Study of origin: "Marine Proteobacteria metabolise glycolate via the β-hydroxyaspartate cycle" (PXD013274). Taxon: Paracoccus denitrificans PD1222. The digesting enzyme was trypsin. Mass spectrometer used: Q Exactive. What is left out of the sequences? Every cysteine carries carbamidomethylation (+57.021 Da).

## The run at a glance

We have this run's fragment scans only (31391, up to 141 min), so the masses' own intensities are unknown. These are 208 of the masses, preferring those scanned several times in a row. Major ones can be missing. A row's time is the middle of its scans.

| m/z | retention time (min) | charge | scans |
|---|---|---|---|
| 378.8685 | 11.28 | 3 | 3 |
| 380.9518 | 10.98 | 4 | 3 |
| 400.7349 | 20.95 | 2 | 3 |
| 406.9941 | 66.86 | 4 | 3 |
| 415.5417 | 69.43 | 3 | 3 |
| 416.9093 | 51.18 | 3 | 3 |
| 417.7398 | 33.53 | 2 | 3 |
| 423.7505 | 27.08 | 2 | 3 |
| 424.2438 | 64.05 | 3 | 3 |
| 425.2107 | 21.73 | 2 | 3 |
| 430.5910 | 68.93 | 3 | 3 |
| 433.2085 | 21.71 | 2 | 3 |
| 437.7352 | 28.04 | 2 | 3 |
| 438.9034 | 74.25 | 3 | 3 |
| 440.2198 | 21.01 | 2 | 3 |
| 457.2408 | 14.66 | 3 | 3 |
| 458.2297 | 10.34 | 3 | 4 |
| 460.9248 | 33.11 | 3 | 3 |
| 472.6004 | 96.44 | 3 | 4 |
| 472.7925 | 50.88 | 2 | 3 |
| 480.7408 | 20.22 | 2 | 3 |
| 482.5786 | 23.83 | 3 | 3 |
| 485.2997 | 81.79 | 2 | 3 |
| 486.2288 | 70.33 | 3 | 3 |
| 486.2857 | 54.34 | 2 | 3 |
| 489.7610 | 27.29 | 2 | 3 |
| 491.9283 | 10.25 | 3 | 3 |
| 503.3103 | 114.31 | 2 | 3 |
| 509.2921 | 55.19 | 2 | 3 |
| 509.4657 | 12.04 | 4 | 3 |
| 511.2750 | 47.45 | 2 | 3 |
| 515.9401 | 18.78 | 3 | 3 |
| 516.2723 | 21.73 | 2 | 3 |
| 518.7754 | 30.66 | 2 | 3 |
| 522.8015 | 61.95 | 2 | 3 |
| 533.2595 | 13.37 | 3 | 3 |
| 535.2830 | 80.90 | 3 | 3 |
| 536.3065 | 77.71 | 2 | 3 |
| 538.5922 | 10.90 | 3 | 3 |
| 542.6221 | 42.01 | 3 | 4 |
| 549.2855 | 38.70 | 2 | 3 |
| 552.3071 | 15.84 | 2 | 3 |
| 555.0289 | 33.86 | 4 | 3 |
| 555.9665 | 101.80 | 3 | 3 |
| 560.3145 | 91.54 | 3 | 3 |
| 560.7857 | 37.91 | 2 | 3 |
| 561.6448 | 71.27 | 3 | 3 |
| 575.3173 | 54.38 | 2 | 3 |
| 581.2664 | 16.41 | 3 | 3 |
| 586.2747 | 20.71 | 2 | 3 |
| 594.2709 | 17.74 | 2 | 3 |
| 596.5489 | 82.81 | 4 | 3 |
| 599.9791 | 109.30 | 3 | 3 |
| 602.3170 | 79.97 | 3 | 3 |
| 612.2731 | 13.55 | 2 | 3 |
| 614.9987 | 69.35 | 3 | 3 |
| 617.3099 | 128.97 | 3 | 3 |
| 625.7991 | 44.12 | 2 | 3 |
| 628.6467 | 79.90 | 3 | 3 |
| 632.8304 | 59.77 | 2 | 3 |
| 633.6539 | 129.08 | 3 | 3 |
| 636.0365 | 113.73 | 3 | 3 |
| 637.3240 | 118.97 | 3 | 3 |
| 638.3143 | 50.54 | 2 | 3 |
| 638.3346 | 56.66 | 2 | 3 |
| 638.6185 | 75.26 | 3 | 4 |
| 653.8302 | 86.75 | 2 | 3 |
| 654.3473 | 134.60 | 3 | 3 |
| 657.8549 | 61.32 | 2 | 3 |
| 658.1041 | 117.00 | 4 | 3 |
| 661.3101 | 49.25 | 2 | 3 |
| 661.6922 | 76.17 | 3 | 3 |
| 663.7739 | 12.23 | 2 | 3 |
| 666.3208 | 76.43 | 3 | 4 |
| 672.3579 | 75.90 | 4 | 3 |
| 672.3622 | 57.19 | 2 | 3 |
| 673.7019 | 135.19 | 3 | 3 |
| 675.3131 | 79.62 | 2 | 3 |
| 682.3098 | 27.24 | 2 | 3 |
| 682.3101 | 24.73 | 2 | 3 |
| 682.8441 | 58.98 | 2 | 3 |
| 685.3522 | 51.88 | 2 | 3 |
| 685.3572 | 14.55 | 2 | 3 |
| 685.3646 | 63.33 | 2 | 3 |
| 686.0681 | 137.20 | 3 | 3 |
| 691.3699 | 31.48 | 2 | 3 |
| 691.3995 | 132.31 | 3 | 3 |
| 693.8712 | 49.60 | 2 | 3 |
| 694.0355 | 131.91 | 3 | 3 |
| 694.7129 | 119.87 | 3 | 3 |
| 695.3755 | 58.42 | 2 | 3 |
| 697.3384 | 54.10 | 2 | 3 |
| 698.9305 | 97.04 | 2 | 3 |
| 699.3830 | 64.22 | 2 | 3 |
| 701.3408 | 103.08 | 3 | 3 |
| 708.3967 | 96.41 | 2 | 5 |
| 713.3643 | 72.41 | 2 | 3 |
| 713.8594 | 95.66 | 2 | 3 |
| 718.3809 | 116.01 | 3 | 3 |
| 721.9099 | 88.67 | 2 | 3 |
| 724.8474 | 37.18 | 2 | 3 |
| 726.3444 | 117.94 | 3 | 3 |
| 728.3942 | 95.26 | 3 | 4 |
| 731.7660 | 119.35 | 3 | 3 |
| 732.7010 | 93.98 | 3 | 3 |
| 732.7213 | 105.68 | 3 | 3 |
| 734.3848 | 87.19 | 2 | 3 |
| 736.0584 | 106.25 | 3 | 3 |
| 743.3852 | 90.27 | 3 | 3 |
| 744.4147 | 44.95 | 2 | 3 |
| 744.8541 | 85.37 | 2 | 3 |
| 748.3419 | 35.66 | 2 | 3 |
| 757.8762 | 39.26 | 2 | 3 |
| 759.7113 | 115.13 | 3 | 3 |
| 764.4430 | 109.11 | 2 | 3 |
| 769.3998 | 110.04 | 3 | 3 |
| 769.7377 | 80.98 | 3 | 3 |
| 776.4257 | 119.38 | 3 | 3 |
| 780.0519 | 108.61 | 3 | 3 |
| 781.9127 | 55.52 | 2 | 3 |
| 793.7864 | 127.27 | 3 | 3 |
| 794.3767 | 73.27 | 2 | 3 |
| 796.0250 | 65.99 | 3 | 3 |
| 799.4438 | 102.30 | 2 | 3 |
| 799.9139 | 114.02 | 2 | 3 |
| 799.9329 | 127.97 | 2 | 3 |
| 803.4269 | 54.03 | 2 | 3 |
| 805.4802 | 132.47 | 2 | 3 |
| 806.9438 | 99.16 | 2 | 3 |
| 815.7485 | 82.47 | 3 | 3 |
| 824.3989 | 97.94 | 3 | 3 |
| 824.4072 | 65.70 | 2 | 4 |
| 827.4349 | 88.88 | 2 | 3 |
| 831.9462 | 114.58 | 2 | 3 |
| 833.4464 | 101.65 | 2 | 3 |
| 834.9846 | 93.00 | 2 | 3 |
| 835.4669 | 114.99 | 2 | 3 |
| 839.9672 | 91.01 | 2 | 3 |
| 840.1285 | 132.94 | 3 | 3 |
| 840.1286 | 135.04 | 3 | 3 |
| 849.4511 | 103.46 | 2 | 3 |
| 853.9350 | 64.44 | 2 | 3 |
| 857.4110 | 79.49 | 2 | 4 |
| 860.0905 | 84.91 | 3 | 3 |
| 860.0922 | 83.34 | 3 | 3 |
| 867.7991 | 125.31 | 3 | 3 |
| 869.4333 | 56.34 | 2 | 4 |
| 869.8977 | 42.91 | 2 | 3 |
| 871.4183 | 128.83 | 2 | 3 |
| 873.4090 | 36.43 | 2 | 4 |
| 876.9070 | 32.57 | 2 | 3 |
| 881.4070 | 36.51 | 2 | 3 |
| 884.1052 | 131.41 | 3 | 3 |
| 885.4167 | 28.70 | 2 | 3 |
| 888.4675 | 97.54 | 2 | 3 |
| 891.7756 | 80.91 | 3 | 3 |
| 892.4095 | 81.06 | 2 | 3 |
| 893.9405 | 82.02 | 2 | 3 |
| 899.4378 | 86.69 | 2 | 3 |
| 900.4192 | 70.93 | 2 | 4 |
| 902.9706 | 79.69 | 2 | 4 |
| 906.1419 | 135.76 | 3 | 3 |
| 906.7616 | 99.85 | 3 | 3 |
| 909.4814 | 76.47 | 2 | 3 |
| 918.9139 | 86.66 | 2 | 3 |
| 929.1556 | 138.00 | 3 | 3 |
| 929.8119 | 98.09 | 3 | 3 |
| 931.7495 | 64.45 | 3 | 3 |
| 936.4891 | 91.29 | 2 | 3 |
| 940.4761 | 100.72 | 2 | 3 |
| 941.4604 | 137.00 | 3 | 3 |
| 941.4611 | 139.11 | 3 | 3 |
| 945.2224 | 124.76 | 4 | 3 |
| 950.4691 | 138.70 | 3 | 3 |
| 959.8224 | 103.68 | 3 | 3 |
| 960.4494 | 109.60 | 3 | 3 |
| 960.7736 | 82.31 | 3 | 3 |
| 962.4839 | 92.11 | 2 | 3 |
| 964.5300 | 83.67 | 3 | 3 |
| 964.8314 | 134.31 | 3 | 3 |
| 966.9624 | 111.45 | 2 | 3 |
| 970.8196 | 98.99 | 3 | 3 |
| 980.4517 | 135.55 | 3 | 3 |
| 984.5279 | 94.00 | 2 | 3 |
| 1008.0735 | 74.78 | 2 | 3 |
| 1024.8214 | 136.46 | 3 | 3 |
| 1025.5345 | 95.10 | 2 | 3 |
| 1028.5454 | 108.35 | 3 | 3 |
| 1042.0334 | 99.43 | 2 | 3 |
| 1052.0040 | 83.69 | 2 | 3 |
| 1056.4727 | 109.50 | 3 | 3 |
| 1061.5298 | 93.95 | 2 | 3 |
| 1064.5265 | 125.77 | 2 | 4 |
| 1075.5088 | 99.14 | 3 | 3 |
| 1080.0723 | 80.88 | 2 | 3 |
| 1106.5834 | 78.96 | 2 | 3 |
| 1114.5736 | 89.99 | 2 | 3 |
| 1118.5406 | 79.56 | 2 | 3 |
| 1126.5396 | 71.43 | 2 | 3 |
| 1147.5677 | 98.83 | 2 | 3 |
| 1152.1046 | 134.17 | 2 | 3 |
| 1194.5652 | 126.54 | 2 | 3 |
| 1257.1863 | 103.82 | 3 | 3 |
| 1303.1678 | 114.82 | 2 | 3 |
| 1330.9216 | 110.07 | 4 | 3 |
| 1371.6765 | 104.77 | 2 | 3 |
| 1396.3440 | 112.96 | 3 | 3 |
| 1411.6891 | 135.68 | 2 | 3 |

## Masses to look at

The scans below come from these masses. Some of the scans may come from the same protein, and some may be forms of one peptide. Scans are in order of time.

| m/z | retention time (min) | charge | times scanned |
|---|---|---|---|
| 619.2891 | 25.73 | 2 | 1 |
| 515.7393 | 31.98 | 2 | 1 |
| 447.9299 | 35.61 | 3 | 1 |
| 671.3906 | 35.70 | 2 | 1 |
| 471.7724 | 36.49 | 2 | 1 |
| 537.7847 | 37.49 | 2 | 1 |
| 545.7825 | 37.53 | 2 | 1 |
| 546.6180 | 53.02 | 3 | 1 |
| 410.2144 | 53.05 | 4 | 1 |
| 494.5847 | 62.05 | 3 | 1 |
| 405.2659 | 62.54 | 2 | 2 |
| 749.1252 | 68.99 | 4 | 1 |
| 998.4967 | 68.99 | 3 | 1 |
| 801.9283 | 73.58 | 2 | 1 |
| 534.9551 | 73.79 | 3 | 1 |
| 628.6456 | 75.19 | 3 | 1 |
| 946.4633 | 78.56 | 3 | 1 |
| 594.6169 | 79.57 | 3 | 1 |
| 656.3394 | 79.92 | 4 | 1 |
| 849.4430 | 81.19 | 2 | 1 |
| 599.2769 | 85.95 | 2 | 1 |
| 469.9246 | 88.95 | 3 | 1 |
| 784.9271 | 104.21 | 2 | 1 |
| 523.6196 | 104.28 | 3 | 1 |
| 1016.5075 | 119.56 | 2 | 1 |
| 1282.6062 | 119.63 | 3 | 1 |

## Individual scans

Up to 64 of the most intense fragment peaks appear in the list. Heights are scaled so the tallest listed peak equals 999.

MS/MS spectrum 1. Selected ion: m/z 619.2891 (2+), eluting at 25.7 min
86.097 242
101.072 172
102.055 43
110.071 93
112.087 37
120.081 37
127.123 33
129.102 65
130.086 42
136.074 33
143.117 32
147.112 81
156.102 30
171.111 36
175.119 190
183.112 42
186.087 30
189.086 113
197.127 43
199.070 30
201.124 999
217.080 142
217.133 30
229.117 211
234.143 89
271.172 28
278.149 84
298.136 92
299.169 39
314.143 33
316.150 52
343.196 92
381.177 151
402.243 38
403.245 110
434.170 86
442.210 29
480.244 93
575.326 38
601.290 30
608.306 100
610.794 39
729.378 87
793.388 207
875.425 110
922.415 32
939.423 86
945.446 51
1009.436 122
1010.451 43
Peak labels: 86.097 [immonium L/I]; 101.072 [immonium Q]; 102.055 [immonium E]; 129.102 [y(1)-H2O]; 130.086 [y(1)-NH3]; 147.112 [y(1)]; 186.087 [int. GQ]; 189.086 [int. SE-CO]; 199.070 [int. SE-H2O]; 201.124 [a(2)]; 217.080 [int. SE]; 229.117 [b(2)]; 234.143 [y(2)]; 298.136 [b(3)-H2O]; 314.143 [int. GQQ]; 316.150 [b(3)]; 381.177 [y(3)]; 480.244 [y(4)]; 608.306 [y(5)]; 793.388 [y(7)]; 922.415 [y(8)]
Peptide: DLSEGQQVM[Oxidation]SK (confidence 99%)
Source protein: Two component, sigma54 specific, transcriptional regulator, Fis family (Pden_2964, A1B6A4)

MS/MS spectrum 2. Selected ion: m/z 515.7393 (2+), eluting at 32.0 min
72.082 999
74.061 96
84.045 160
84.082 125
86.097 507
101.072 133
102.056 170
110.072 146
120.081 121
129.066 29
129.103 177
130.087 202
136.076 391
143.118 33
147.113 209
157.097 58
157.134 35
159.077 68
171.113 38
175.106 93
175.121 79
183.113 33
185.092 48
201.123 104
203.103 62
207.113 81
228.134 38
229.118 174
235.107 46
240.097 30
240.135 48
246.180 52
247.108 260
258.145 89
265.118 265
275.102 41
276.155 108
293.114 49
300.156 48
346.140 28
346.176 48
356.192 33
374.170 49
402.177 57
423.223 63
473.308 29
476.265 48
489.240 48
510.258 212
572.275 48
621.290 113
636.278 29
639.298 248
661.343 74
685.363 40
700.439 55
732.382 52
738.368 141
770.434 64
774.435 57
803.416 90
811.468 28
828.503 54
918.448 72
Peak labels: 72.082 [immonium V]; 84.045 [immonium E-H2O]; 84.082 [immonium K-NH3]; 102.056 [a(1)]; 120.081 [immonium F]; 129.103 [y(1)-H2O]; 130.087 [y(1)-NH3]; 136.076 [immonium Y]; 147.113 [y(1)]; 201.123 [int. VE-CO]; 207.113 [int. SF-CO]; 229.118 [int. VE]; 235.107 [int. SF]; 258.145 [y(2)-H2O]; 265.118 [a(2)]; 275.102 [b(2)-H2O]; 276.155 [y(2)]; 293.114 [b(2)]; 374.170 [b(3)-H2O]; 423.223 [y(3)]; 510.258 [y(4)]; 621.290 [y(5)-H2O]; 639.298 [y(5)]; 738.368 [y(6)]
Peptide: EYVESFEK (confidence 99%)
Source protein: Two component, sigma54 specific, transcriptional regulator, Fis family (Pden_2964, A1B6A4)

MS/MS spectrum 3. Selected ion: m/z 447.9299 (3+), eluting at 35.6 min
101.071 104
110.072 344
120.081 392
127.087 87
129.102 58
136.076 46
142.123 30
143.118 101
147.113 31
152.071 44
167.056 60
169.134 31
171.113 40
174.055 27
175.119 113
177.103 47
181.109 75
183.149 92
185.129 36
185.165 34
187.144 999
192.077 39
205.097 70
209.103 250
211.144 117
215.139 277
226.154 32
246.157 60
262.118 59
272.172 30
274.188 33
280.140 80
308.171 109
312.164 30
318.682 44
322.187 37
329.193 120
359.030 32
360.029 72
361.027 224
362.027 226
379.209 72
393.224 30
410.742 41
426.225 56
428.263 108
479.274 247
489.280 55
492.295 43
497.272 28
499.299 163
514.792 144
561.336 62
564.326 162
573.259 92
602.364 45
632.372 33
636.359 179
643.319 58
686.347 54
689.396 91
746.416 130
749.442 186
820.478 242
Peak labels: 110.072 [immonium H]; 143.118 [int. VA-CO]; 171.113 [int. VA]; 175.119 [y(1)]; 181.109 [int. AH-CO]; 185.129 [int. AL]; 187.144 [a(2)]; 209.103 [int. AH]; 215.139 [b(2)]; 272.172 [y(2)]; 280.140 [int. AHA]; 308.171 [int. VAH]; 312.164 [y(3)-NH3]; 318.682 [y(6)²⁺]; 322.187 [int. HAL]; 329.193 [y(3)]; 379.209 [int. VAHA]; 393.224 [int. AHAL]; 410.742 [y(8)²⁺]; 428.263 [y(4)]; 479.274 [y(9)²⁺]; 499.299 [y(5)]; 514.792 [y(10)²⁺]; 564.326 [y(11)²⁺]; 636.359 [y(6)]; 749.442 [y(7)]; 820.478 [y(8)]
Peptide: TLVAHALHAVGPR (confidence 99%)
Source protein: Two component, sigma54 specific, transcriptional regulator, Fis family (Pden_2964, A1B6A4)

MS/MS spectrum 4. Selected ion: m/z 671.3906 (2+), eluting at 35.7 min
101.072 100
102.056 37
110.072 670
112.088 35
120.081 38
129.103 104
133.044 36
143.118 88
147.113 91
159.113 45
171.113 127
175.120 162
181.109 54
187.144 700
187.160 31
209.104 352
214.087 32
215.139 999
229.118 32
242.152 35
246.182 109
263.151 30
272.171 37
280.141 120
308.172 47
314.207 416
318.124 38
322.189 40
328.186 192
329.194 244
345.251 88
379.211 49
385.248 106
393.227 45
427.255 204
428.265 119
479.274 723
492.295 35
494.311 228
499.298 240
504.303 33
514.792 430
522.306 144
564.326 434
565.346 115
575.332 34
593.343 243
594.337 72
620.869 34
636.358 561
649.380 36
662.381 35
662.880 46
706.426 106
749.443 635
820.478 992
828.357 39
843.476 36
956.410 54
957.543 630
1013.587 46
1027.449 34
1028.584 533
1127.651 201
Same neutral mass as scan 3, in a different charge state and at about the same time. Recurring here: that scan's y(4), y(5), y(6), y(7), y(8), y(9)²⁺, y(10)²⁺ and y(11)²⁺.
Peak labels: 110.072 [immonium H]; 112.088 [immonium R-NH3]; 143.118 [int. VA-CO]; 171.113 [int. VA]; 175.120 [y(1)]; 181.109 [int. AH-CO]; 187.144 [a(2)]; 209.104 [int. AH]; 215.139 [b(2)]; 272.171 [y(2)]; 280.141 [int. AHA]; 308.172 [int. VAH]; 314.207 [b(3)]; 322.189 [int. HAL]; 329.194 [y(3)]; 379.211 [int. VAHA]; 385.248 [b(4)]; 393.227 [int. AHAL]; 428.265 [y(4)]; 479.274 [y(9)²⁺]; 494.311 [a(5)]; 499.298 [y(5)]; 514.792 [y(10)²⁺]; 522.306 [b(5)]; 564.326 [y(11)²⁺]; 565.346 [a(6)]; 575.332 [b(6)-H2O]; 593.343 [b(6)]; 620.869 [y(12)²⁺]; 636.358 [y(6)]; 662.381 [parent-H2O²⁺]; 662.880 [parent-NH3²⁺]; 706.426 [b(7)]; 749.443 [y(7)]; 820.478 [y(8)]; 843.476 [b(8)]; 957.543 [y(9)]; 1013.587 [b(10)]; 1028.584 [y(10)]; 1127.651 [y(11)]
Peptide: TLVAHALHAVGPR (confidence 99%)
Source protein: Two component, sigma54 specific, transcriptional regulator, Fis family (Pden_2964, A1B6A4)

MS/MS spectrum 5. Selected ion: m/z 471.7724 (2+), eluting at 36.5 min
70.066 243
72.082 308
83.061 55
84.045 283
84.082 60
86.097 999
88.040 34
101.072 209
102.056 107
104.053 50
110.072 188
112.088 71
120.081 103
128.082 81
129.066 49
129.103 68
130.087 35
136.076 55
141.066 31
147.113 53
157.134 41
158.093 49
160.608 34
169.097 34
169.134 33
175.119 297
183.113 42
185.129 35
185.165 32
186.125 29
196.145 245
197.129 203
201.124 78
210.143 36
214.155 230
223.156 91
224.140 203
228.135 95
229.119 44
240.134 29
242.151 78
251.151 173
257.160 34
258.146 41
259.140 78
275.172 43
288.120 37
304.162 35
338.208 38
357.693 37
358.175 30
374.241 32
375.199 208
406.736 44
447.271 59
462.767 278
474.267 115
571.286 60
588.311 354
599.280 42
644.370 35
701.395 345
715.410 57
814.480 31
Peak labels: 72.082 [immonium V]; 84.045 [immonium E-H2O]; 86.097 [immonium L/I]; 101.072 [a(1)]; 102.056 [immonium E]; 112.088 [immonium R-NH3]; 158.093 [y(1)-NH3]; 175.119 [y(1)]; 214.155 [a(2)]; 224.140 [b(2)-H2O]; 228.135 [int. IN]; 242.151 [b(2)]; 304.162 [y(2)]; 338.208 [b(3)-NH3]; 358.175 [y(3)-NH3]; 375.199 [y(3)]; 462.767 [parent-H2O²⁺]; 474.267 [y(4)]; 571.286 [y(5)-NH3]; 588.311 [y(5)]; 701.395 [y(6)]; 814.480 [y(7)]
Peptide: QLINVAER (confidence 99%)
Source protein: Two component, sigma54 specific, transcriptional regulator, Fis family (Pden_2964, A1B6A4)

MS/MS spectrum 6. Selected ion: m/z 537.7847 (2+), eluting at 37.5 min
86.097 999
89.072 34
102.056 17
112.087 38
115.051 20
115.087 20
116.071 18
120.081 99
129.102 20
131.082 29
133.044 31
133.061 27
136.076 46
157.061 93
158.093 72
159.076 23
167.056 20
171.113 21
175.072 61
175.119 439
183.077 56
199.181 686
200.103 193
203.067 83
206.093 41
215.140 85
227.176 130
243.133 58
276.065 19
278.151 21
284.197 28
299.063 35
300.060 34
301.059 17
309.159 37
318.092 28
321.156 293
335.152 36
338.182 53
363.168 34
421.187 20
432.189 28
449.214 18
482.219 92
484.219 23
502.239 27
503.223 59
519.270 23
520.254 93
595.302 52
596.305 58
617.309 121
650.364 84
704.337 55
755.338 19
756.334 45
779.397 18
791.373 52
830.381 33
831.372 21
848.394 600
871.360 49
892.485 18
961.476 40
Peak labels: 86.097 [immonium L/I]; 112.087 [immonium R-NH3]; 157.061 [int. SS-H2O]; 158.093 [y(1)-NH3]; 171.113 [int. IG]; 175.072 [int. SS]; 175.119 [y(1)]; 199.181 [a(2)]; 227.176 [b(2)]; 284.197 [b(3)]; 309.159 [y(5)²⁺]; 421.187 [y(3)]; 503.223 [y(4)-NH3]; 520.254 [y(4)]; 617.309 [y(5)]; 704.337 [y(6)]; 791.373 [y(7)]; 830.381 [y(8)-H2O]; 831.372 [y(8)-NH3]; 848.394 [y(8)]; 961.476 [y(9)]
Peptide: LIGSSPVMDR (confidence 99%)
Source protein: Two component, sigma54 specific, transcriptional regulator, Fis family (Pden_2964, A1B6A4)
Probable co-eluting peptide: SDDCLFCR, charge 2, m/z 536.71; its peaks: 203.067 [b(2)]; 318.092 [b(3)]; 335.152 [y(2)]; 482.219 [y(3)]; 595.302 [y(4)]; 755.338 [y(5)]

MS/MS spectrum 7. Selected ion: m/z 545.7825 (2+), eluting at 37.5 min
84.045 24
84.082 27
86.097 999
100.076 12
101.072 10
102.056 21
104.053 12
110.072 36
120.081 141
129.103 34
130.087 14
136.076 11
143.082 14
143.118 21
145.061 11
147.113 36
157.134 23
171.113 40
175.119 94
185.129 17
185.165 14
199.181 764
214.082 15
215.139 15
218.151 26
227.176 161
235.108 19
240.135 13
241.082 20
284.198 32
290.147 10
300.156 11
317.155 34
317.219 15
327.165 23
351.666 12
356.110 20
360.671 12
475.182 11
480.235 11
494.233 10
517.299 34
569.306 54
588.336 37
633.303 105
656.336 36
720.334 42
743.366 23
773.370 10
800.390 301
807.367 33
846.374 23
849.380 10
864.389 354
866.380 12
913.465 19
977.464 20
Against scan 6, the neutral mass is about 16.00 Da heavier. Recurring here: scan 6's b(2), b(3) and y(1). Shifted by that mass, divided by the ion's charge: that scan's y(5) to 633.303, y(5)²⁺ to 317.155, y(6) to 720.334, y(7) to 807.367, y(8) to 864.389.
Peak labels: 86.097 [immonium L/I]; 104.053 [immonium M]; 143.118 [int. IG-CO]; 145.061 [int. GS]; 171.113 [int. IG]; 175.119 [y(1)]; 199.181 [a(2)]; 227.176 [b(2)]; 284.198 [b(3)]; 290.147 [y(2)]; 317.155 [y(5)²⁺]; 351.666 [y(6)-H2O²⁺]; 360.671 [y(6)²⁺]; 480.235 [y(9)-H2O²⁺]; 569.306 [y(5)-CH4SO]; 633.303 [y(5)]; 656.336 [y(6)-CH4SO]; 720.334 [y(6)]; 743.366 [y(7)-CH4SO]; 800.390 [y(8)-CH4SO]; 807.367 [y(7)]; 846.374 [y(8)-H2O]; 864.389 [y(8)]; 977.464 [y(9)]
Peptide: LIGSSPVM[Oxidation]DR (confidence 99%)
Source protein: Two component, sigma54 specific, transcriptional regulator, Fis family (Pden_2964, A1B6A4)

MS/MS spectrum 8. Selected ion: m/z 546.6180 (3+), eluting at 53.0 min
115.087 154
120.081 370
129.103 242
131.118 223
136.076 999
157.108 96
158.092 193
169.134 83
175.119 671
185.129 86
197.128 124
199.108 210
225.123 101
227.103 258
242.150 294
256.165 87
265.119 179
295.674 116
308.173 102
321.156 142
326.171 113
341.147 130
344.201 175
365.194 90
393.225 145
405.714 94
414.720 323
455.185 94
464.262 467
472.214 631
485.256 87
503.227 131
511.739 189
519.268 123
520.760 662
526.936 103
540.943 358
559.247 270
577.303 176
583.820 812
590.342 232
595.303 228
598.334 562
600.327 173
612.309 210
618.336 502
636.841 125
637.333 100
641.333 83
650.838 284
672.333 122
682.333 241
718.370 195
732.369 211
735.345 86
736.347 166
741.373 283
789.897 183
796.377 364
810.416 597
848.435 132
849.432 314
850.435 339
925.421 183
Peak labels: 120.081 [immonium F]; 136.076 [immonium Y]; 157.108 [y(1)-H2O]; 158.092 [y(1)-NH3]; 175.119 [y(1)]; 321.156 [y(2)-NH3]; 326.171 [int. PDL]; 405.714 [y(6)²⁺]; 414.720 [b(7)²⁺]; 455.185 [b(4)-NH3]; 472.214 [b(4)]; 485.256 [y(3)]; 520.760 [b(9)²⁺]; 540.943 [parent-NH3³⁺]; 559.247 [b(5)]; 577.303 [b(10)²⁺]; 583.820 [y(9)²⁺]; 598.334 [y(4)]; 641.333 [y(10)²⁺]; 650.838 [b(11)²⁺]; 672.333 [b(6)]; 732.369 [b(12)²⁺]; 741.373 [y(12)²⁺]; 810.416 [y(6)]
Peptide: RAEDSLRPDLFYR (confidence 99%)
Source protein: Two component, sigma54 specific, transcriptional regulator, Fis family (Pden_2964, A1B6A4)

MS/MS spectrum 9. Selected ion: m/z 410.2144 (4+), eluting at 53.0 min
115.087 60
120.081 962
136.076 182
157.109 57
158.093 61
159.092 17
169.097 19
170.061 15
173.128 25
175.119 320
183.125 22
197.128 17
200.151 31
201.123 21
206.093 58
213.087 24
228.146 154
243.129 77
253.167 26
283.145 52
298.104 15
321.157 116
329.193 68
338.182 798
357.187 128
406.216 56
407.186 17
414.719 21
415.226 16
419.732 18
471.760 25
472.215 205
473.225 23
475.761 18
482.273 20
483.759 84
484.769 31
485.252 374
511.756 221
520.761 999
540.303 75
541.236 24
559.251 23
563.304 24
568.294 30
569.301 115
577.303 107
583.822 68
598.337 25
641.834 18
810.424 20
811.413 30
Same neutral mass as scan 8, in a different charge state and at about the same time. The peaks in common include scan 8's b(7)²⁺, b(9)²⁺, b(10)²⁺, y(1), y(3), y(4), y(6) and y(9)²⁺.
Peak labels: 120.081 [immonium F]; 136.076 [immonium Y]; 157.109 [y(1)-H2O]; 158.093 [y(1)-NH3]; 173.128 [int. SL-CO]; 175.119 [y(1)]; 200.151 [a(2)]; 201.123 [int. SL]; 213.087 [int. PD]; 228.146 [b(2)]; 243.129 [y(3)²⁺]; 321.157 [y(2)-NH3]; 329.193 [a(3)]; 338.182 [y(2)]; 357.187 [b(3)]; 414.719 [b(7)²⁺]; 472.215 [b(4)]; 482.273 [int. LRPD]; 483.759 [y(7)²⁺]; 485.252 [y(3)]; 511.756 [b(9)-H2O²⁺]; 520.761 [b(9)²⁺]; 540.303 [y(8)²⁺]; 541.236 [b(5)-H2O]; 559.251 [b(5)]; 568.294 [b(10)-H2O²⁺]; 577.303 [b(10)²⁺]; 583.822 [y(9)²⁺]; 598.337 [y(4)]; 641.834 [b(11)-H2O²⁺]; 810.424 [y(6)]; 811.413 [b(7)-NH3]
Peptide: RAEDSLRPDLFYR (confidence 99%)
Source protein: Two component, sigma54 specific, transcriptional regulator, Fis family (Pden_2964, A1B6A4)

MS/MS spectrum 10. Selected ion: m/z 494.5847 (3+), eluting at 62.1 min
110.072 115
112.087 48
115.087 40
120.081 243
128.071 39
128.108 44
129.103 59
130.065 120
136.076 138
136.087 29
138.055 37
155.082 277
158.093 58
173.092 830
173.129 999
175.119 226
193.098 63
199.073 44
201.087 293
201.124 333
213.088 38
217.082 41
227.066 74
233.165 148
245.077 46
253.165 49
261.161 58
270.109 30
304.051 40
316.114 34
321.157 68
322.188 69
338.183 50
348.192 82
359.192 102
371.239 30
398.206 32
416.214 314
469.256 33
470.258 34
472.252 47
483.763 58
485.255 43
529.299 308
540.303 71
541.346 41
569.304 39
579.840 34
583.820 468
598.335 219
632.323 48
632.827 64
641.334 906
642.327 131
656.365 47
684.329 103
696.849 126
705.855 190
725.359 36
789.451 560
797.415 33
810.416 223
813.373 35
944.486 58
Relative to scan 9, the neutral mass is about 156.10 Da lighter. Recurring here: that scan's y(1), y(2), y(3), y(4), y(6), y(7)²⁺, y(8)²⁺ and y(9)²⁺. Moved by the same mass: that scan's b(3) to 201.087 (b(2) here), b(4) to 316.114 (b(3) here).
Peak labels: 112.087 [immonium R-NH3]; 120.081 [immonium F]; 136.076 [immonium Y]; 158.093 [y(1)-NH3]; 173.092 [a(2)]; 175.119 [y(1)]; 201.087 [b(2)]; 213.088 [int. PD]; 217.082 [int. ED-CO]; 227.066 [int. ED-H2O]; 233.165 [int. LF-CO]; 245.077 [int. ED]; 261.161 [int. LF]; 316.114 [b(3)]; 321.157 [y(2)-NH3]; 338.183 [y(2)]; 472.252 [int. DSLR]; 483.763 [y(7)²⁺]; 485.255 [y(3)]; 540.303 [y(8)²⁺]; 583.820 [y(9)²⁺]; 598.335 [y(4)]; 632.323 [y(10)-H2O²⁺]; 632.827 [y(10)-H2O²⁺ M+1]; 641.334 [y(10)²⁺]; 696.849 [y(11)-H2O²⁺]; 705.855 [y(11)²⁺]; 810.416 [y(6)]
Peptide: AEDSLRPDLFYR (confidence 99%)
Source protein: Two component, sigma54 specific, transcriptional regulator, Fis family (Pden_2964, A1B6A4)
Probable co-eluting peptide: TVFIIGPDK, charge 2, m/z 495.29; its peaks: 201.124 [b(2)]; 348.192 [b(3)]; 359.192 [y(3)]; 416.214 [y(4)]; 529.299 [y(5)]; 789.451 [y(7)]

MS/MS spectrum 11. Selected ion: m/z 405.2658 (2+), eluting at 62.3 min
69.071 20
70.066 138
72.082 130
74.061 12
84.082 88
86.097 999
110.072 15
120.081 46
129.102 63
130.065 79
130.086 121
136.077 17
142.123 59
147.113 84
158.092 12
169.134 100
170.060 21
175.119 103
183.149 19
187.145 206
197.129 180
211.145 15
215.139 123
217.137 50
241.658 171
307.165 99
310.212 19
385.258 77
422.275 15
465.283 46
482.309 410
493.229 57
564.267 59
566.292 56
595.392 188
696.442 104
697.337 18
Peak labels: 70.066 [immonium P]; 74.061 [immonium T]; 86.097 [immonium L/I]; 158.092 [y(1)-NH3]; 175.119 [y(1)]; 183.149 [int. LP-CO]; 187.145 [a(2)]; 197.129 [b(2)-H2O]; 211.145 [int. LP]; 215.139 [b(2)]; 241.658 [y(4)²⁺]; 310.212 [b(3)-H2O]; 385.258 [y(3)]; 465.283 [y(4)-NH3]; 482.309 [y(4)]; 595.392 [y(5)]; 696.442 [y(6)]
Peptide: ITLPPLR (confidence 99%)
Source protein: Two component, sigma54 specific, transcriptional regulator, Fis family (Pden_2964, A1B6A4)

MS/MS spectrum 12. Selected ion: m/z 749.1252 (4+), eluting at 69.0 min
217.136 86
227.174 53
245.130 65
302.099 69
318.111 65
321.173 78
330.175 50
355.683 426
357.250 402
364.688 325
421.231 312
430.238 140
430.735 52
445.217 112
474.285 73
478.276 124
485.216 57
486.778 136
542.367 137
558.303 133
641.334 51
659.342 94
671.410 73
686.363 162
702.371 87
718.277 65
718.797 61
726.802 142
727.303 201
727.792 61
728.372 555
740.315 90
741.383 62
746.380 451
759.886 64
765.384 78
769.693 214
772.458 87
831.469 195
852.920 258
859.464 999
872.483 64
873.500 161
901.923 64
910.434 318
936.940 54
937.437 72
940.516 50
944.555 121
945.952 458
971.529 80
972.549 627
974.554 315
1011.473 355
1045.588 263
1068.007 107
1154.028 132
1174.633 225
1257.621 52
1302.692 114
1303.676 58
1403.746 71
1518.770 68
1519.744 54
Peak labels: 217.136 [int. LM-CO]; 227.174 [int. LL]; 245.130 [int. LM]; 302.099 [int. DGE]; 318.111 [int. MAD]; 321.173 [b(7)-H2O²⁺]; 330.175 [b(7)²⁺]; 357.250 [y(3)]; 364.688 [b(8)-H2O²⁺]; 421.231 [b(9)-H2O²⁺]; 430.238 [b(9)²⁺]; 445.217 [b(5)]; 486.778 [b(10)²⁺]; 542.367 [y(5)]; 558.303 [b(6)]; 641.334 [b(7)-H2O]; 659.342 [b(7)]; 671.410 [y(6)]; 702.371 [y(13)²⁺]; 728.372 [b(8)-H2O]; 746.380 [b(8)]; 759.886 [y(14)²⁺]; 772.458 [y(7)]; 831.469 [a(9)]; 852.920 [y(16)²⁺]; 859.464 [b(9)]; 873.500 [y(8)]; 901.923 [b(18)-NH3²⁺]; 910.434 [b(18)²⁺]; 936.940 [y(18)-H2O²⁺]; 937.437 [y(18)-NH3²⁺]; 944.555 [a(10)]; 945.952 [y(18)²⁺]; 972.549 [b(10)]; 974.554 [y(9)]; 1011.473 [y(19)²⁺]; 1045.588 [y(10)]; 1068.007 [y(20)²⁺]; 1174.633 [b(12)]; 1302.692 [y(12)]; 1403.746 [y(13)]; 1518.770 [y(14)]
Peptide: RGSGSITSLLMADGEDTQEATTTEGKPLK (confidence 99%)
Source protein: Two component, sigma54 specific, transcriptional regulator, Fis family (Pden_2964, A1B6A4)

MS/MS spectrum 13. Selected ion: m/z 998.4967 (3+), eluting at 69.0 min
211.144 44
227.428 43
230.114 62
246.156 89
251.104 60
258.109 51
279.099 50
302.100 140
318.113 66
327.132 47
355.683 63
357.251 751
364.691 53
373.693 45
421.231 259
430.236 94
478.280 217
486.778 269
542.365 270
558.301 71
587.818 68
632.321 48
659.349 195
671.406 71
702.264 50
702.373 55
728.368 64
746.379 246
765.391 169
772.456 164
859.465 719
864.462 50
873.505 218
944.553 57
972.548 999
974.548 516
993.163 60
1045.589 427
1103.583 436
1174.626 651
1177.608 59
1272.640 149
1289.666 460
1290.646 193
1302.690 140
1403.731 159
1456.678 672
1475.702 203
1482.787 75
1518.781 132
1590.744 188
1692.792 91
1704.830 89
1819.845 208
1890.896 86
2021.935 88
Same neutral mass as scan 12, in a different charge state and at about the same time. The peaks in common include scan 12's y(6), y(7), y(8), y(9), y(10), y(12), y(13) and y(13)²⁺.
Peak labels: 211.144 [int. PL]; 230.114 [int. TQ]; 258.109 [int. QE]; 302.100 [int. DGE]; 318.113 [int. MAD]; 357.251 [y(3)]; 364.691 [b(8)-H2O²⁺]; 373.693 [b(8)²⁺]; 421.231 [b(9)-H2O²⁺]; 430.236 [b(9)²⁺]; 486.778 [b(10)²⁺]; 542.365 [y(5)]; 558.301 [b(6)]; 587.818 [b(12)²⁺]; 659.349 [b(7)]; 671.406 [y(6)]; 702.373 [y(13)²⁺]; 728.368 [b(8)-H2O]; 746.379 [b(8)]; 772.456 [y(7)]; 859.465 [b(9)]; 873.505 [y(8)]; 944.553 [a(10)]; 972.548 [b(10)]; 974.548 [y(9)]; 1045.589 [y(10)]; 1103.583 [b(11)]; 1174.626 [b(12)]; 1289.666 [b(13)]; 1302.690 [y(12)]; 1403.731 [y(13)]; 1475.702 [b(15)]; 1590.744 [b(16)]; 1704.830 [y(16)]; 1819.845 [b(18)]; 1890.896 [y(18)]; 2021.935 [y(19)]
Peptide: RGSGSITSLLMADGEDTQEATTTEGKPLK (confidence 99%)
Source protein: Two component, sigma54 specific, transcriptional regulator, Fis family (Pden_2964, A1B6A4)

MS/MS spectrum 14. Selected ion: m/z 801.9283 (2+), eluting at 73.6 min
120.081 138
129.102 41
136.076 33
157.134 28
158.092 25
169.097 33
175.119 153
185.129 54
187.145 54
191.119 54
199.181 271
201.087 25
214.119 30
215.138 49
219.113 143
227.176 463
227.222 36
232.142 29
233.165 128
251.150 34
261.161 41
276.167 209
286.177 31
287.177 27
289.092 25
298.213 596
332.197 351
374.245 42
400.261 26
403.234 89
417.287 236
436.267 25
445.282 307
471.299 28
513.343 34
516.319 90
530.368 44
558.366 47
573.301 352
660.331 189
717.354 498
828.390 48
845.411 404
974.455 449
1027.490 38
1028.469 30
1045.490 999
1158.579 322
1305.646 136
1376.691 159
Peak labels: 120.081 [immonium F]; 157.134 [int. LA-CO]; 158.092 [y(1)-NH3]; 169.097 [int. PA]; 175.119 [y(1)]; 185.129 [int. LA]; 191.119 [int. AF-CO]; 199.181 [a(2)]; 201.087 [int. AE]; 219.113 [int. AF]; 227.176 [b(2)]; 233.165 [int. FI-CO]; 261.161 [int. FI]; 276.167 [y(2)]; 298.213 [b(3)]; 332.197 [int. LAF]; 403.234 [int. AFIA]; 417.287 [a(4)]; 445.282 [b(4)]; 530.368 [a(5)]; 558.366 [b(5)]; 573.301 [y(5)]; 660.331 [y(6)]; 717.354 [y(7)]; 828.390 [y(8)-NH3]; 845.411 [y(8)]; 974.455 [y(9)]; 1027.490 [y(10)-H2O]; 1028.469 [y(10)-NH3]; 1045.490 [y(10)]; 1158.579 [y(11)]; 1305.646 [y(12)]; 1376.691 [y(13)]
Peptide: LLAFIAEQGSPAETR (confidence 99%)
Source protein: Two component, sigma54 specific, transcriptional regulator, Fis family (Pden_2964, A1B6A4)

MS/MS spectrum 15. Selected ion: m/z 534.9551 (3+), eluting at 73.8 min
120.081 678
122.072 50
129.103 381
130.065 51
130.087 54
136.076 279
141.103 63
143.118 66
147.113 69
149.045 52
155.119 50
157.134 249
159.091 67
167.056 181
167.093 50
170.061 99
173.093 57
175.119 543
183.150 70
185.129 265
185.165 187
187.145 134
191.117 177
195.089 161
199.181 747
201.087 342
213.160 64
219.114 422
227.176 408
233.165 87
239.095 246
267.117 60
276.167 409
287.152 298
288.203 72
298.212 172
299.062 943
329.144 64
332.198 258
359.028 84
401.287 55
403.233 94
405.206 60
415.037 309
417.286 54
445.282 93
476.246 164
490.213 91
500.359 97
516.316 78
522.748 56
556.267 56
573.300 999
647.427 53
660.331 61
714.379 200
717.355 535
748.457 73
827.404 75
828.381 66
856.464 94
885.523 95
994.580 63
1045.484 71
Same neutral mass as scan 14, in a different charge state and at about the same time. The peaks in common include that scan's b(3), b(4), y(1), y(2), y(5), y(6), y(7) and y(10).
Peak labels: 120.081 [immonium F]; 157.134 [int. LA-CO]; 173.093 [int. AE-CO]; 175.119 [y(1)]; 185.129 [int. LA]; 191.117 [int. AF-CO]; 199.181 [a(2)]; 201.087 [int. AE]; 219.114 [int. AF]; 227.176 [b(2)]; 276.167 [y(2)]; 287.152 [y(5)²⁺]; 298.212 [b(3)]; 329.144 [int. AEQ]; 332.198 [int. LAF]; 403.233 [int. AFIA]; 405.206 [y(3)]; 417.286 [a(4)]; 445.282 [b(4)]; 476.246 [y(4)]; 556.267 [y(5)-NH3]; 573.300 [y(5)]; 660.331 [y(6)]; 717.355 [y(7)]; 827.404 [y(8)-H2O]; 828.381 [y(8)-NH3]; 1045.484 [y(10)]
Peptide: LLAFIAEQGSPAETR (confidence 99%)
Source protein: Two component, sigma54 specific, transcriptional regulator, Fis family (Pden_2964, A1B6A4)

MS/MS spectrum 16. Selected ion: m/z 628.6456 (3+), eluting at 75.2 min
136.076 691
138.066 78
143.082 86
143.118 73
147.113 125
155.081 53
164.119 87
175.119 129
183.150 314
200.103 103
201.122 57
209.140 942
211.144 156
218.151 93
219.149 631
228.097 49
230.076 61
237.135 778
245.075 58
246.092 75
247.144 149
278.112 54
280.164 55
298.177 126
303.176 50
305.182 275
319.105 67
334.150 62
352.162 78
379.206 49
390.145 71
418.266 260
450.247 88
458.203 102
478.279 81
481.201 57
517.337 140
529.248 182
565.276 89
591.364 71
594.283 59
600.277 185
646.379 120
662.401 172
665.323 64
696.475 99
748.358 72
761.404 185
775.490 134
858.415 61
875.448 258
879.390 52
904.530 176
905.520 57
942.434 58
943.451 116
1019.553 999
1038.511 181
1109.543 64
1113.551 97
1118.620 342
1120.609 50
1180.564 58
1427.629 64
Peak labels: 136.076 [immonium Y]; 147.113 [y(1)]; 201.122 [y(2)-NH3]; 218.151 [y(2)]; 219.149 [a(2)]; 247.144 [b(2)]; 280.164 [int. PIS-H2O]; 298.177 [int. PIS]; 305.182 [y(3)]; 319.105 [int. SCA]; 390.145 [int. SCAA]; 418.266 [y(4)]; 517.337 [y(5)]; 529.248 [int. PISCA]; 600.277 [int. PISCAA]; 646.379 [y(6)]; 761.404 [y(7)]; 858.415 [y(8)-NH3]; 875.448 [y(8)]; 1038.511 [y(9)]; 1109.543 [y(10)]
Peptide: FVPISCAAYNDEVLSAK (confidence 99%)
Source protein: Two component, sigma54 specific, transcriptional regulator, Fis family (Pden_2964, A1B6A4)
Probable co-eluting peptide: HVDELAIVFGR, charge 2, m/z 628.34; its peaks: 175.119 [y(1)]; 237.135 [b(2)]; 352.162 [b(3)]; 379.206 [y(3)]; 478.279 [y(4)]; 481.201 [b(4)]; 591.364 [y(5)]; 662.401 [y(6)]; 665.323 [b(6)]; 904.530 [y(8)]; 1019.553 [y(9)]; 1118.620 [y(10)]

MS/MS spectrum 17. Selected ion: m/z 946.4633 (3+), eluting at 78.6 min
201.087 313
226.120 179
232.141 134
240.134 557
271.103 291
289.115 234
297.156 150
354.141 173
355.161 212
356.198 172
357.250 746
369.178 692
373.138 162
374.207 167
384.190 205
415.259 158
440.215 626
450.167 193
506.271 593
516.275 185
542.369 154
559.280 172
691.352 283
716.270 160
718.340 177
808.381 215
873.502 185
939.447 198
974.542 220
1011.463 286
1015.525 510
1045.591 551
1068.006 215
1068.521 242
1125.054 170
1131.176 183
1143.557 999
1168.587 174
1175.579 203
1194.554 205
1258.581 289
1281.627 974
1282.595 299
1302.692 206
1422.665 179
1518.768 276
Against scan 13, this peptide measures about 156.10 Da lighter. Recurring here: that scan's y(3), y(5), y(8), y(9), y(10) and y(12).
Peak labels: 271.103 [b(4)-H2O]; 289.115 [b(4)]; 357.250 [y(3)]; 373.138 [int. ADGE]; 384.190 [b(5)-H2O]; 415.259 [int. ITSL]; 542.369 [y(5)]; 873.502 [y(8)]; 974.542 [y(9)]; 1011.463 [y(19)²⁺]; 1045.591 [y(10)]; 1068.006 [y(20)²⁺]; 1302.692 [y(12)]; 1518.768 [y(14)]
Peptide: GSGSITSLLMADGEDTQEATTTEGKPLK (confidence 90%)
Source protein: Two component, sigma54 specific, transcriptional regulator, Fis family (Pden_2964, A1B6A4)

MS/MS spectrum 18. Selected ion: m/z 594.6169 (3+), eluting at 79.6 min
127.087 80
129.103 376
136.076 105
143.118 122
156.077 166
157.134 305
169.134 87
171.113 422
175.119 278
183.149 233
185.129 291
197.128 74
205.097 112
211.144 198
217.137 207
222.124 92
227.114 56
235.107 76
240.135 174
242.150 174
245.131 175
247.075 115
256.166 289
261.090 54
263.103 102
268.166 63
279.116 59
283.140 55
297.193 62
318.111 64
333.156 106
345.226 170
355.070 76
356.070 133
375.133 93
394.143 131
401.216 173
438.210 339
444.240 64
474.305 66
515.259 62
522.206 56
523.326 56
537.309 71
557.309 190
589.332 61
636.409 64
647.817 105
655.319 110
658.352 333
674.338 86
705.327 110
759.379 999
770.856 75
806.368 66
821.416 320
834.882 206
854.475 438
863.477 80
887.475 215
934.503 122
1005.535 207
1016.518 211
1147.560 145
Peak labels: 143.118 [a(2)]; 171.113 [b(2)]; 175.119 [y(1)]; 242.150 [b(3)]; 318.111 [int. AMD]; 375.133 [int. GAMD]; 394.143 [int. MDF]; 401.216 [y(3)]; 444.240 [y(7)²⁺]; 515.259 [y(4)]; 647.817 [y(10)²⁺]; 705.327 [y(11)²⁺]; 759.379 [y(6)]; 770.856 [y(12)²⁺]; 806.368 [y(13)²⁺]; 834.882 [y(14)²⁺]; 887.475 [y(7)]; 1016.518 [y(8)]; 1147.560 [y(9)]
Peptide: IGAMDFMEKPFNPER (confidence 99%)
Source protein: Two component, sigma54 specific, transcriptional regulator, Fis family (Pden_2964, A1B6A4)

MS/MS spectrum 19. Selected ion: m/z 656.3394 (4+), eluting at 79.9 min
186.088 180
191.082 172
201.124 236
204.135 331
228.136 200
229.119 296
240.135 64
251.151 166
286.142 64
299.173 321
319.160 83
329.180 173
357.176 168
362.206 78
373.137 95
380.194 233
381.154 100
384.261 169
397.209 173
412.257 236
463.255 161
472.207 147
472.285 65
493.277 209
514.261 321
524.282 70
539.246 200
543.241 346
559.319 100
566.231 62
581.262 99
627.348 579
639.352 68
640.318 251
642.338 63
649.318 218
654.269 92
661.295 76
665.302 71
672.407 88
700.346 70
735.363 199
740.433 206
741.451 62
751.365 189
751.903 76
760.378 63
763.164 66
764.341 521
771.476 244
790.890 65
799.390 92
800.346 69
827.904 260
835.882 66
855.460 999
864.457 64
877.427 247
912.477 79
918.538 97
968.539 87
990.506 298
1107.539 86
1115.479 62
Peak labels: 186.088 [int. GQ]; 201.124 [int. DI-CO]; 204.135 [y(2)]; 229.119 [int. DI]; 286.142 [int. DLG]; 299.173 [int. LGQ]; 362.206 [y(4)]; 381.154 [int. ADGH]; 463.255 [y(5)]; 514.261 [b(4)]; 627.348 [b(5)]; 642.338 [y(13)²⁺]; 649.318 [y(7)]; 735.363 [y(15)²⁺]; 740.433 [b(6)]; 764.341 [y(8)]; 790.890 [y(16)-NH3²⁺]; 799.390 [y(16)²⁺]; 827.904 [y(17)²⁺]; 855.460 [b(7)]; 864.457 [b(16)-H2O²⁺]; 877.427 [y(9)]; 968.539 [b(8)]; 990.506 [y(10)]
Peptide: LREDILDLGQADGHVLIDGETGTGK (confidence 99%)
Source protein: Two component, sigma54 specific, transcriptional regulator, Fis family (Pden_2964, A1B6A4)

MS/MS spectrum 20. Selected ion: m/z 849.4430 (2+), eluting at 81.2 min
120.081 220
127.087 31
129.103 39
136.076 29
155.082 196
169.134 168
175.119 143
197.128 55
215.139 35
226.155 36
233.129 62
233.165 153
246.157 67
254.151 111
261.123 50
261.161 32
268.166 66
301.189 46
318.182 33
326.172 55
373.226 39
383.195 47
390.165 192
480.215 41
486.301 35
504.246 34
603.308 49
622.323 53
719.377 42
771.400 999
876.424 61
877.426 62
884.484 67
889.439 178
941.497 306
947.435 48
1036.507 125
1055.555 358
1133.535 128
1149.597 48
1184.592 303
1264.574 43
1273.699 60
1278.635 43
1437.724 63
Peak labels: 120.081 [immonium F]; 127.087 [int. GP-CO]; 155.082 [int. GP]; 169.134 [int. PV-CO]; 175.119 [y(1)]; 197.128 [int. PV]; 233.165 [a(2)]; 246.157 [y(2)]; 254.151 [int. GPV]; 261.161 [b(2)]; 268.166 [int. GLP]; 318.182 [b(3)]; 326.172 [int. PVE]; 383.195 [int. GPVE]; 504.246 [y(4)]; 603.308 [y(5)]; 719.377 [y(14)²⁺]; 771.400 [y(7)]; 884.484 [y(8)]; 941.497 [y(9)]; 1055.555 [y(10)]; 1184.592 [y(11)]; 1437.724 [y(14)]
Peptide: LFGPVENGLPAVEEAR (confidence 99%)
Source protein: Two component, sigma54 specific, transcriptional regulator, Fis family (Pden_2964, A1B6A4)

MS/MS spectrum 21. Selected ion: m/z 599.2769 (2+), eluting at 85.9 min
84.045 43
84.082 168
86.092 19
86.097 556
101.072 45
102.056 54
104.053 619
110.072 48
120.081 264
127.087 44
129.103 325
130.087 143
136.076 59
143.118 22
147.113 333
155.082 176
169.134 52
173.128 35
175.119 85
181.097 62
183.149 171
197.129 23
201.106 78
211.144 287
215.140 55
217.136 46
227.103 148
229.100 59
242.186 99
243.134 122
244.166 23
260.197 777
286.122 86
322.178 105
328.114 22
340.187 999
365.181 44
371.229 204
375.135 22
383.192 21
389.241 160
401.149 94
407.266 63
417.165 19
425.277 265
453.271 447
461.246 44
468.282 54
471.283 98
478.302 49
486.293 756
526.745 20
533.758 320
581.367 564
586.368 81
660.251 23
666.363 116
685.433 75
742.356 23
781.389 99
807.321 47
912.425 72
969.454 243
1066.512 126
Peak labels: 84.082 [immonium K-NH3]; 86.097 [immonium L/I]; 104.053 [immonium M]; 120.081 [immonium F]; 129.103 [y(1)-H2O]; 130.087 [y(1)-NH3]; 147.113 [y(1)]; 201.106 [a(2)]; 229.100 [b(2)]; 242.186 [y(2)-H2O]; 260.197 [y(2)]; 286.122 [b(3)]; 375.135 [int. DGMA]; 401.149 [int. PGMD]; 407.266 [y(3)]; 417.165 [b(4)]; 478.302 [y(4)]; 533.758 [y(10)²⁺]; 666.363 [y(6)]; 781.389 [y(7)]; 912.425 [y(8)]; 969.454 [y(9)]; 1066.512 [y(10)]
Peptide: MPGMDGMAFLK (confidence 99%)
Source protein: Two component, sigma54 specific, transcriptional regulator, Fis family (Pden_2964, A1B6A4)

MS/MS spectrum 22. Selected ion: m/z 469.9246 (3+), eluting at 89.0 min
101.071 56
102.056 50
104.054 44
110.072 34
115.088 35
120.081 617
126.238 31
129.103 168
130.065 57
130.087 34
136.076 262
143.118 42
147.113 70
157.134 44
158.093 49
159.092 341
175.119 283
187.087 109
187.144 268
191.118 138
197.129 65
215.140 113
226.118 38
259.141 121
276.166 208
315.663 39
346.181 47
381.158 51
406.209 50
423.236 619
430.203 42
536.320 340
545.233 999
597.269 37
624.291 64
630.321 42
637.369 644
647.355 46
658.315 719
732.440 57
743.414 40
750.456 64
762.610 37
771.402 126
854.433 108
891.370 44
Peak labels: 102.056 [immonium E]; 120.081 [immonium F]; 158.093 [y(1)-NH3]; 175.119 [y(1)]; 187.144 [int. LT-CO]; 197.129 [int. LT-H2O]; 215.140 [int. LT]; 259.141 [y(2)-NH3]; 276.166 [y(2)]; 406.209 [y(3)-NH3]; 423.236 [y(3)]; 430.203 [b(4)]; 536.320 [y(4)]; 545.233 [b(5)]; 630.321 [a(6)]; 637.369 [y(5)]; 658.315 [b(6)]; 732.440 [y(6)-H2O]; 750.456 [y(6)]; 771.402 [b(7)]; 854.433 [b(8)-H2O]
Peptide: SRGEDILTLFTR (confidence 99%)
Source protein: Two component, sigma54 specific, transcriptional regulator, Fis family (Pden_2964, A1B6A4)

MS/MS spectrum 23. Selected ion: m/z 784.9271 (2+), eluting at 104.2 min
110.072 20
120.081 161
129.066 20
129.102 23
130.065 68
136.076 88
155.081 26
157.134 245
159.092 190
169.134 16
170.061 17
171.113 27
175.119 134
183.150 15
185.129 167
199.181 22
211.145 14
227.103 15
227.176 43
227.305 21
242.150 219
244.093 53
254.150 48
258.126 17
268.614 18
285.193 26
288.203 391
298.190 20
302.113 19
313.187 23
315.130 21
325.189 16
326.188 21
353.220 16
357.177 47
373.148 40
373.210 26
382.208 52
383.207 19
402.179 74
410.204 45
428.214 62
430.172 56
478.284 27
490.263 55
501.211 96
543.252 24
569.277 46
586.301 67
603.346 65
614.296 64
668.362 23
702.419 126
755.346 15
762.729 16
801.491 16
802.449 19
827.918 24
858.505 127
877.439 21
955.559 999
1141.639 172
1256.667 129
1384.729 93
Peak labels: 129.066 [int. GA]; 155.081 [int. PG]; 157.134 [a(2)]; 159.092 [immonium W]; 171.113 [int. IG]; 175.119 [y(1)]; 185.129 [b(2)]; 242.150 [b(3)]; 244.093 [int. GAD]; 254.150 [int. PGV]; 285.193 [a(4)]; 288.203 [y(2)]; 302.113 [int. DW]; 313.187 [b(4)]; 353.220 [int. PGVV]; 357.177 [int. IGAD]; 410.204 [b(5)-H2O]; 428.214 [b(5)]; 430.172 [int. GADW]; 478.284 [y(9)²⁺]; 490.263 [y(4)]; 586.301 [a(6)]; 603.346 [y(5)]; 614.296 [b(6)]; 702.419 [y(6)]; 801.491 [y(7)]; 858.505 [y(8)]; 955.559 [y(9)]; 1141.639 [y(10)]; 1256.667 [y(11)]; 1384.729 [y(13)]
Peptide: AIGADWPGVVISDIR (confidence 99%)
Source protein: Two component, sigma54 specific, transcriptional regulator, Fis family (Pden_2964, A1B6A4)

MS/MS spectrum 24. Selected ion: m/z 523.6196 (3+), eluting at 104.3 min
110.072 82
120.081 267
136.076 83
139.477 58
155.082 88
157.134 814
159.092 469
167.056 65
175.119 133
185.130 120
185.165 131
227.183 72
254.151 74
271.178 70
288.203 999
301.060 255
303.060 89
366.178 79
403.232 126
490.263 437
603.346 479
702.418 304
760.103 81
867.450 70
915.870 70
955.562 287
The same neutral mass as scan 23, in a different charge state and at about the same time. Shared peaks include that scan's b(2), y(1), y(2), y(4), y(5), y(6) and y(9).
Peak labels: 155.082 [int. PG]; 157.134 [a(2)]; 159.092 [immonium W]; 175.119 [y(1)]; 185.130 [b(2)]; 254.151 [int. PGV]; 271.178 [y(2)-NH3]; 288.203 [y(2)]; 403.232 [y(3)]; 490.263 [y(4)]; 603.346 [y(5)]; 702.418 [y(6)]; 867.450 [b(9)]; 955.562 [y(9)]
Peptide: AIGADWPGVVISDIR (confidence 99%)
Source protein: Two component, sigma54 specific, transcriptional regulator, Fis family (Pden_2964, A1B6A4)

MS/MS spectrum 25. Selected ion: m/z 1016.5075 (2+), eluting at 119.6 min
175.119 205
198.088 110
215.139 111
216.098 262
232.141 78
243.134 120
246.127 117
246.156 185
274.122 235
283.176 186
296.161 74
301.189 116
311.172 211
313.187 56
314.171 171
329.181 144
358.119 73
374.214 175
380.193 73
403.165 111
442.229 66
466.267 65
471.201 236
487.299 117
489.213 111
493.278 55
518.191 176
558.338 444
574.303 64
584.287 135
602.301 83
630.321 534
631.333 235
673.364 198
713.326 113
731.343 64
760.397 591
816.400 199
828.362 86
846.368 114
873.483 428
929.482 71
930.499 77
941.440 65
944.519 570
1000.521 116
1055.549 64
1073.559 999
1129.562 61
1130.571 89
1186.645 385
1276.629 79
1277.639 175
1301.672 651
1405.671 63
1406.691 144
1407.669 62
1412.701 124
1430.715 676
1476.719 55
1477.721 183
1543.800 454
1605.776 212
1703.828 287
Peak labels: 175.119 [y(1)]; 198.088 [b(3)-H2O]; 215.139 [int. TL]; 216.098 [b(3)]; 243.134 [int. LE]; 246.127 [int. LC-CO]; 246.156 [y(2)]; 274.122 [int. LC]; 296.161 [int. IEA-H2O]; 301.189 [a(4)]; 311.172 [b(4)-H2O]; 313.187 [int. ALQ]; 314.171 [int. IEA]; 329.181 [b(4)]; 374.214 [y(3)]; 403.165 [int. CLE]; 471.201 [b(5)-H2O]; 487.299 [y(4)]; 489.213 [b(5)]; 518.191 [int. CLED]; 558.338 [y(5)]; 574.303 [a(6)]; 584.287 [b(6)-H2O]; 602.301 [b(6)]; 673.364 [y(6)]; 713.326 [b(7)-H2O]; 731.343 [b(7)]; 760.397 [y(7)]; 828.362 [b(8)-H2O]; 846.368 [b(8)]; 873.483 [y(8)]; 941.440 [b(9)-H2O]; 944.519 [y(9)]; 1055.549 [y(10)-H2O]; 1073.559 [y(10)]; 1186.645 [y(11)]; 1301.672 [y(12)]; 1412.701 [y(13)-H2O]; 1430.715 [y(13)]; 1543.800 [y(14)]; 1703.828 [y(15)]
Peptide: GGTLCLEDIEALSDALQAR (confidence 99%)
Source protein: Two component, sigma54 specific, transcriptional regulator, Fis family (Pden_2964, A1B6A4)

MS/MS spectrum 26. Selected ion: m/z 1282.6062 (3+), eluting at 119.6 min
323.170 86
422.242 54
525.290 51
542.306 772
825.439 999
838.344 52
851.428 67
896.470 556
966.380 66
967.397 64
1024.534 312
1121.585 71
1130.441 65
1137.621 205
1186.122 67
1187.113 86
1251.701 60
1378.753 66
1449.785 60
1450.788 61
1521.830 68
Peak labels: 323.170 [int. PPQ]; 542.306 [y(5)]; 825.439 [y(7)]; 896.470 [y(8)]; 966.380 [b(8)]; 1024.534 [y(9)]; 1137.621 [y(10)]; 1186.122 [y(22)²⁺]; 1378.753 [y(12)]; 1449.785 [y(13)]; 1450.788 [y(13) M+1]
Peptide: MTEQFAEEYGCEPPQVTAQEAAQLLQAPWPGNVR (confidence 90%)
Source protein: Two component, sigma54 specific, transcriptional regulator, Fis family (Pden_2964, A1B6A4)

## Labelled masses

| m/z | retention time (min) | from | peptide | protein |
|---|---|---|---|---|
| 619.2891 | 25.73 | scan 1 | DLSEGQQVM[Oxidation]SK | Two component, sigma54 specific, transcriptional regulator, Fis family (A1B6A4) |
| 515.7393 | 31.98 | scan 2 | EYVESFEK | Two component, sigma54 specific, transcriptional regulator, Fis family (A1B6A4) |
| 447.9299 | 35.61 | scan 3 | TLVAHALHAVGPR | Two component, sigma54 specific, transcriptional regulator, Fis family (A1B6A4) |
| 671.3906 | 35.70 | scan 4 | TLVAHALHAVGPR | Two component, sigma54 specific, transcriptional regulator, Fis family (A1B6A4) |
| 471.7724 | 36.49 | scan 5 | QLINVAER | Two component, sigma54 specific, transcriptional regulator, Fis family (A1B6A4) |
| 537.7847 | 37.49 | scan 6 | LIGSSPVMDR | Two component, sigma54 specific, transcriptional regulator, Fis family (A1B6A4) |
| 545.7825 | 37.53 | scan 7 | LIGSSPVM[Oxidation]DR | Two component, sigma54 specific, transcriptional regulator, Fis family (A1B6A4) |
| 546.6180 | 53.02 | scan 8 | RAEDSLRPDLFYR | Two component, sigma54 specific, transcriptional regulator, Fis family (A1B6A4) |
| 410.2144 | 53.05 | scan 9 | RAEDSLRPDLFYR | Two component, sigma54 specific, transcriptional regulator, Fis family (A1B6A4) |
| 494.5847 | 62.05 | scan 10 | AEDSLRPDLFYR | Two component, sigma54 specific, transcriptional regulator, Fis family (A1B6A4) |
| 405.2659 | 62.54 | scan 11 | ITLPPLR | Two component, sigma54 specific, transcriptional regulator, Fis family (A1B6A4) |
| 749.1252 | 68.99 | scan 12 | RGSGSITSLLMADGEDTQEATTTEGKPLK | Two component, sigma54 specific, transcriptional regulator, Fis family (A1B6A4) |
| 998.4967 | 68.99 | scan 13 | RGSGSITSLLMADGEDTQEATTTEGKPLK | Two component, sigma54 specific, transcriptional regulator, Fis family (A1B6A4) |
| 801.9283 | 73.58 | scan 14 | LLAFIAEQGSPAETR | Two component, sigma54 specific, transcriptional regulator, Fis family (A1B6A4) |
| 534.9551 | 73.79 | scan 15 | LLAFIAEQGSPAETR | Two component, sigma54 specific, transcriptional regulator, Fis family (A1B6A4) |
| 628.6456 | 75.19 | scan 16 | FVPISCAAYNDEVLSAK | Two component, sigma54 specific, transcriptional regulator, Fis family (A1B6A4) |
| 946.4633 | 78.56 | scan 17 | GSGSITSLLMADGEDTQEATTTEGKPLK | Two component, sigma54 specific, transcriptional regulator, Fis family (A1B6A4) |
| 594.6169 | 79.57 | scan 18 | IGAMDFMEKPFNPER | Two component, sigma54 specific, transcriptional regulator, Fis family (A1B6A4) |
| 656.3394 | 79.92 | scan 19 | LREDILDLGQADGHVLIDGETGTGK | Two component, sigma54 specific, transcriptional regulator, Fis family (A1B6A4) |
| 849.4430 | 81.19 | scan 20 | LFGPVENGLPAVEEAR | Two component, sigma54 specific, transcriptional regulator, Fis family (A1B6A4) |
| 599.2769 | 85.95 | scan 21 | MPGMDGMAFLK | Two component, sigma54 specific, transcriptional regulator, Fis family (A1B6A4) |
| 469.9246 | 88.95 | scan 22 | SRGEDILTLFTR | Two component, sigma54 specific, transcriptional regulator, Fis family (A1B6A4) |
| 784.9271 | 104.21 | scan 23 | AIGADWPGVVISDIR | Two component, sigma54 specific, transcriptional regulator, Fis family (A1B6A4) |
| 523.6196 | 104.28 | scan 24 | AIGADWPGVVISDIR | Two component, sigma54 specific, transcriptional regulator, Fis family (A1B6A4) |
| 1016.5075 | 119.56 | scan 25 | GGTLCLEDIEALSDALQAR | Two component, sigma54 specific, transcriptional regulator, Fis family (A1B6A4) |
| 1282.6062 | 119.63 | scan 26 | MTEQFAEEYGCEPPQVTAQEAAQLLQAPWPGNVR | Two component, sigma54 specific, transcriptional regulator, Fis family (A1B6A4) |

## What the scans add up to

- Scans 1, 2, 3, 4, 5, 6, 7, 8, 9, 10, 11, 12, 13, 14, 15, 16, 17, 18, 19, 20, 21, 22, 23, 24, 25 and 26: 20 peptides of Two component, sigma54 specific, transcriptional regulator, Fis family (Pden_2964, A1B6A4). These scans cover residues 43-68, 97-111, 135-193, 198-264, 277-289, 295-355 and 362-398 of its 441 residues.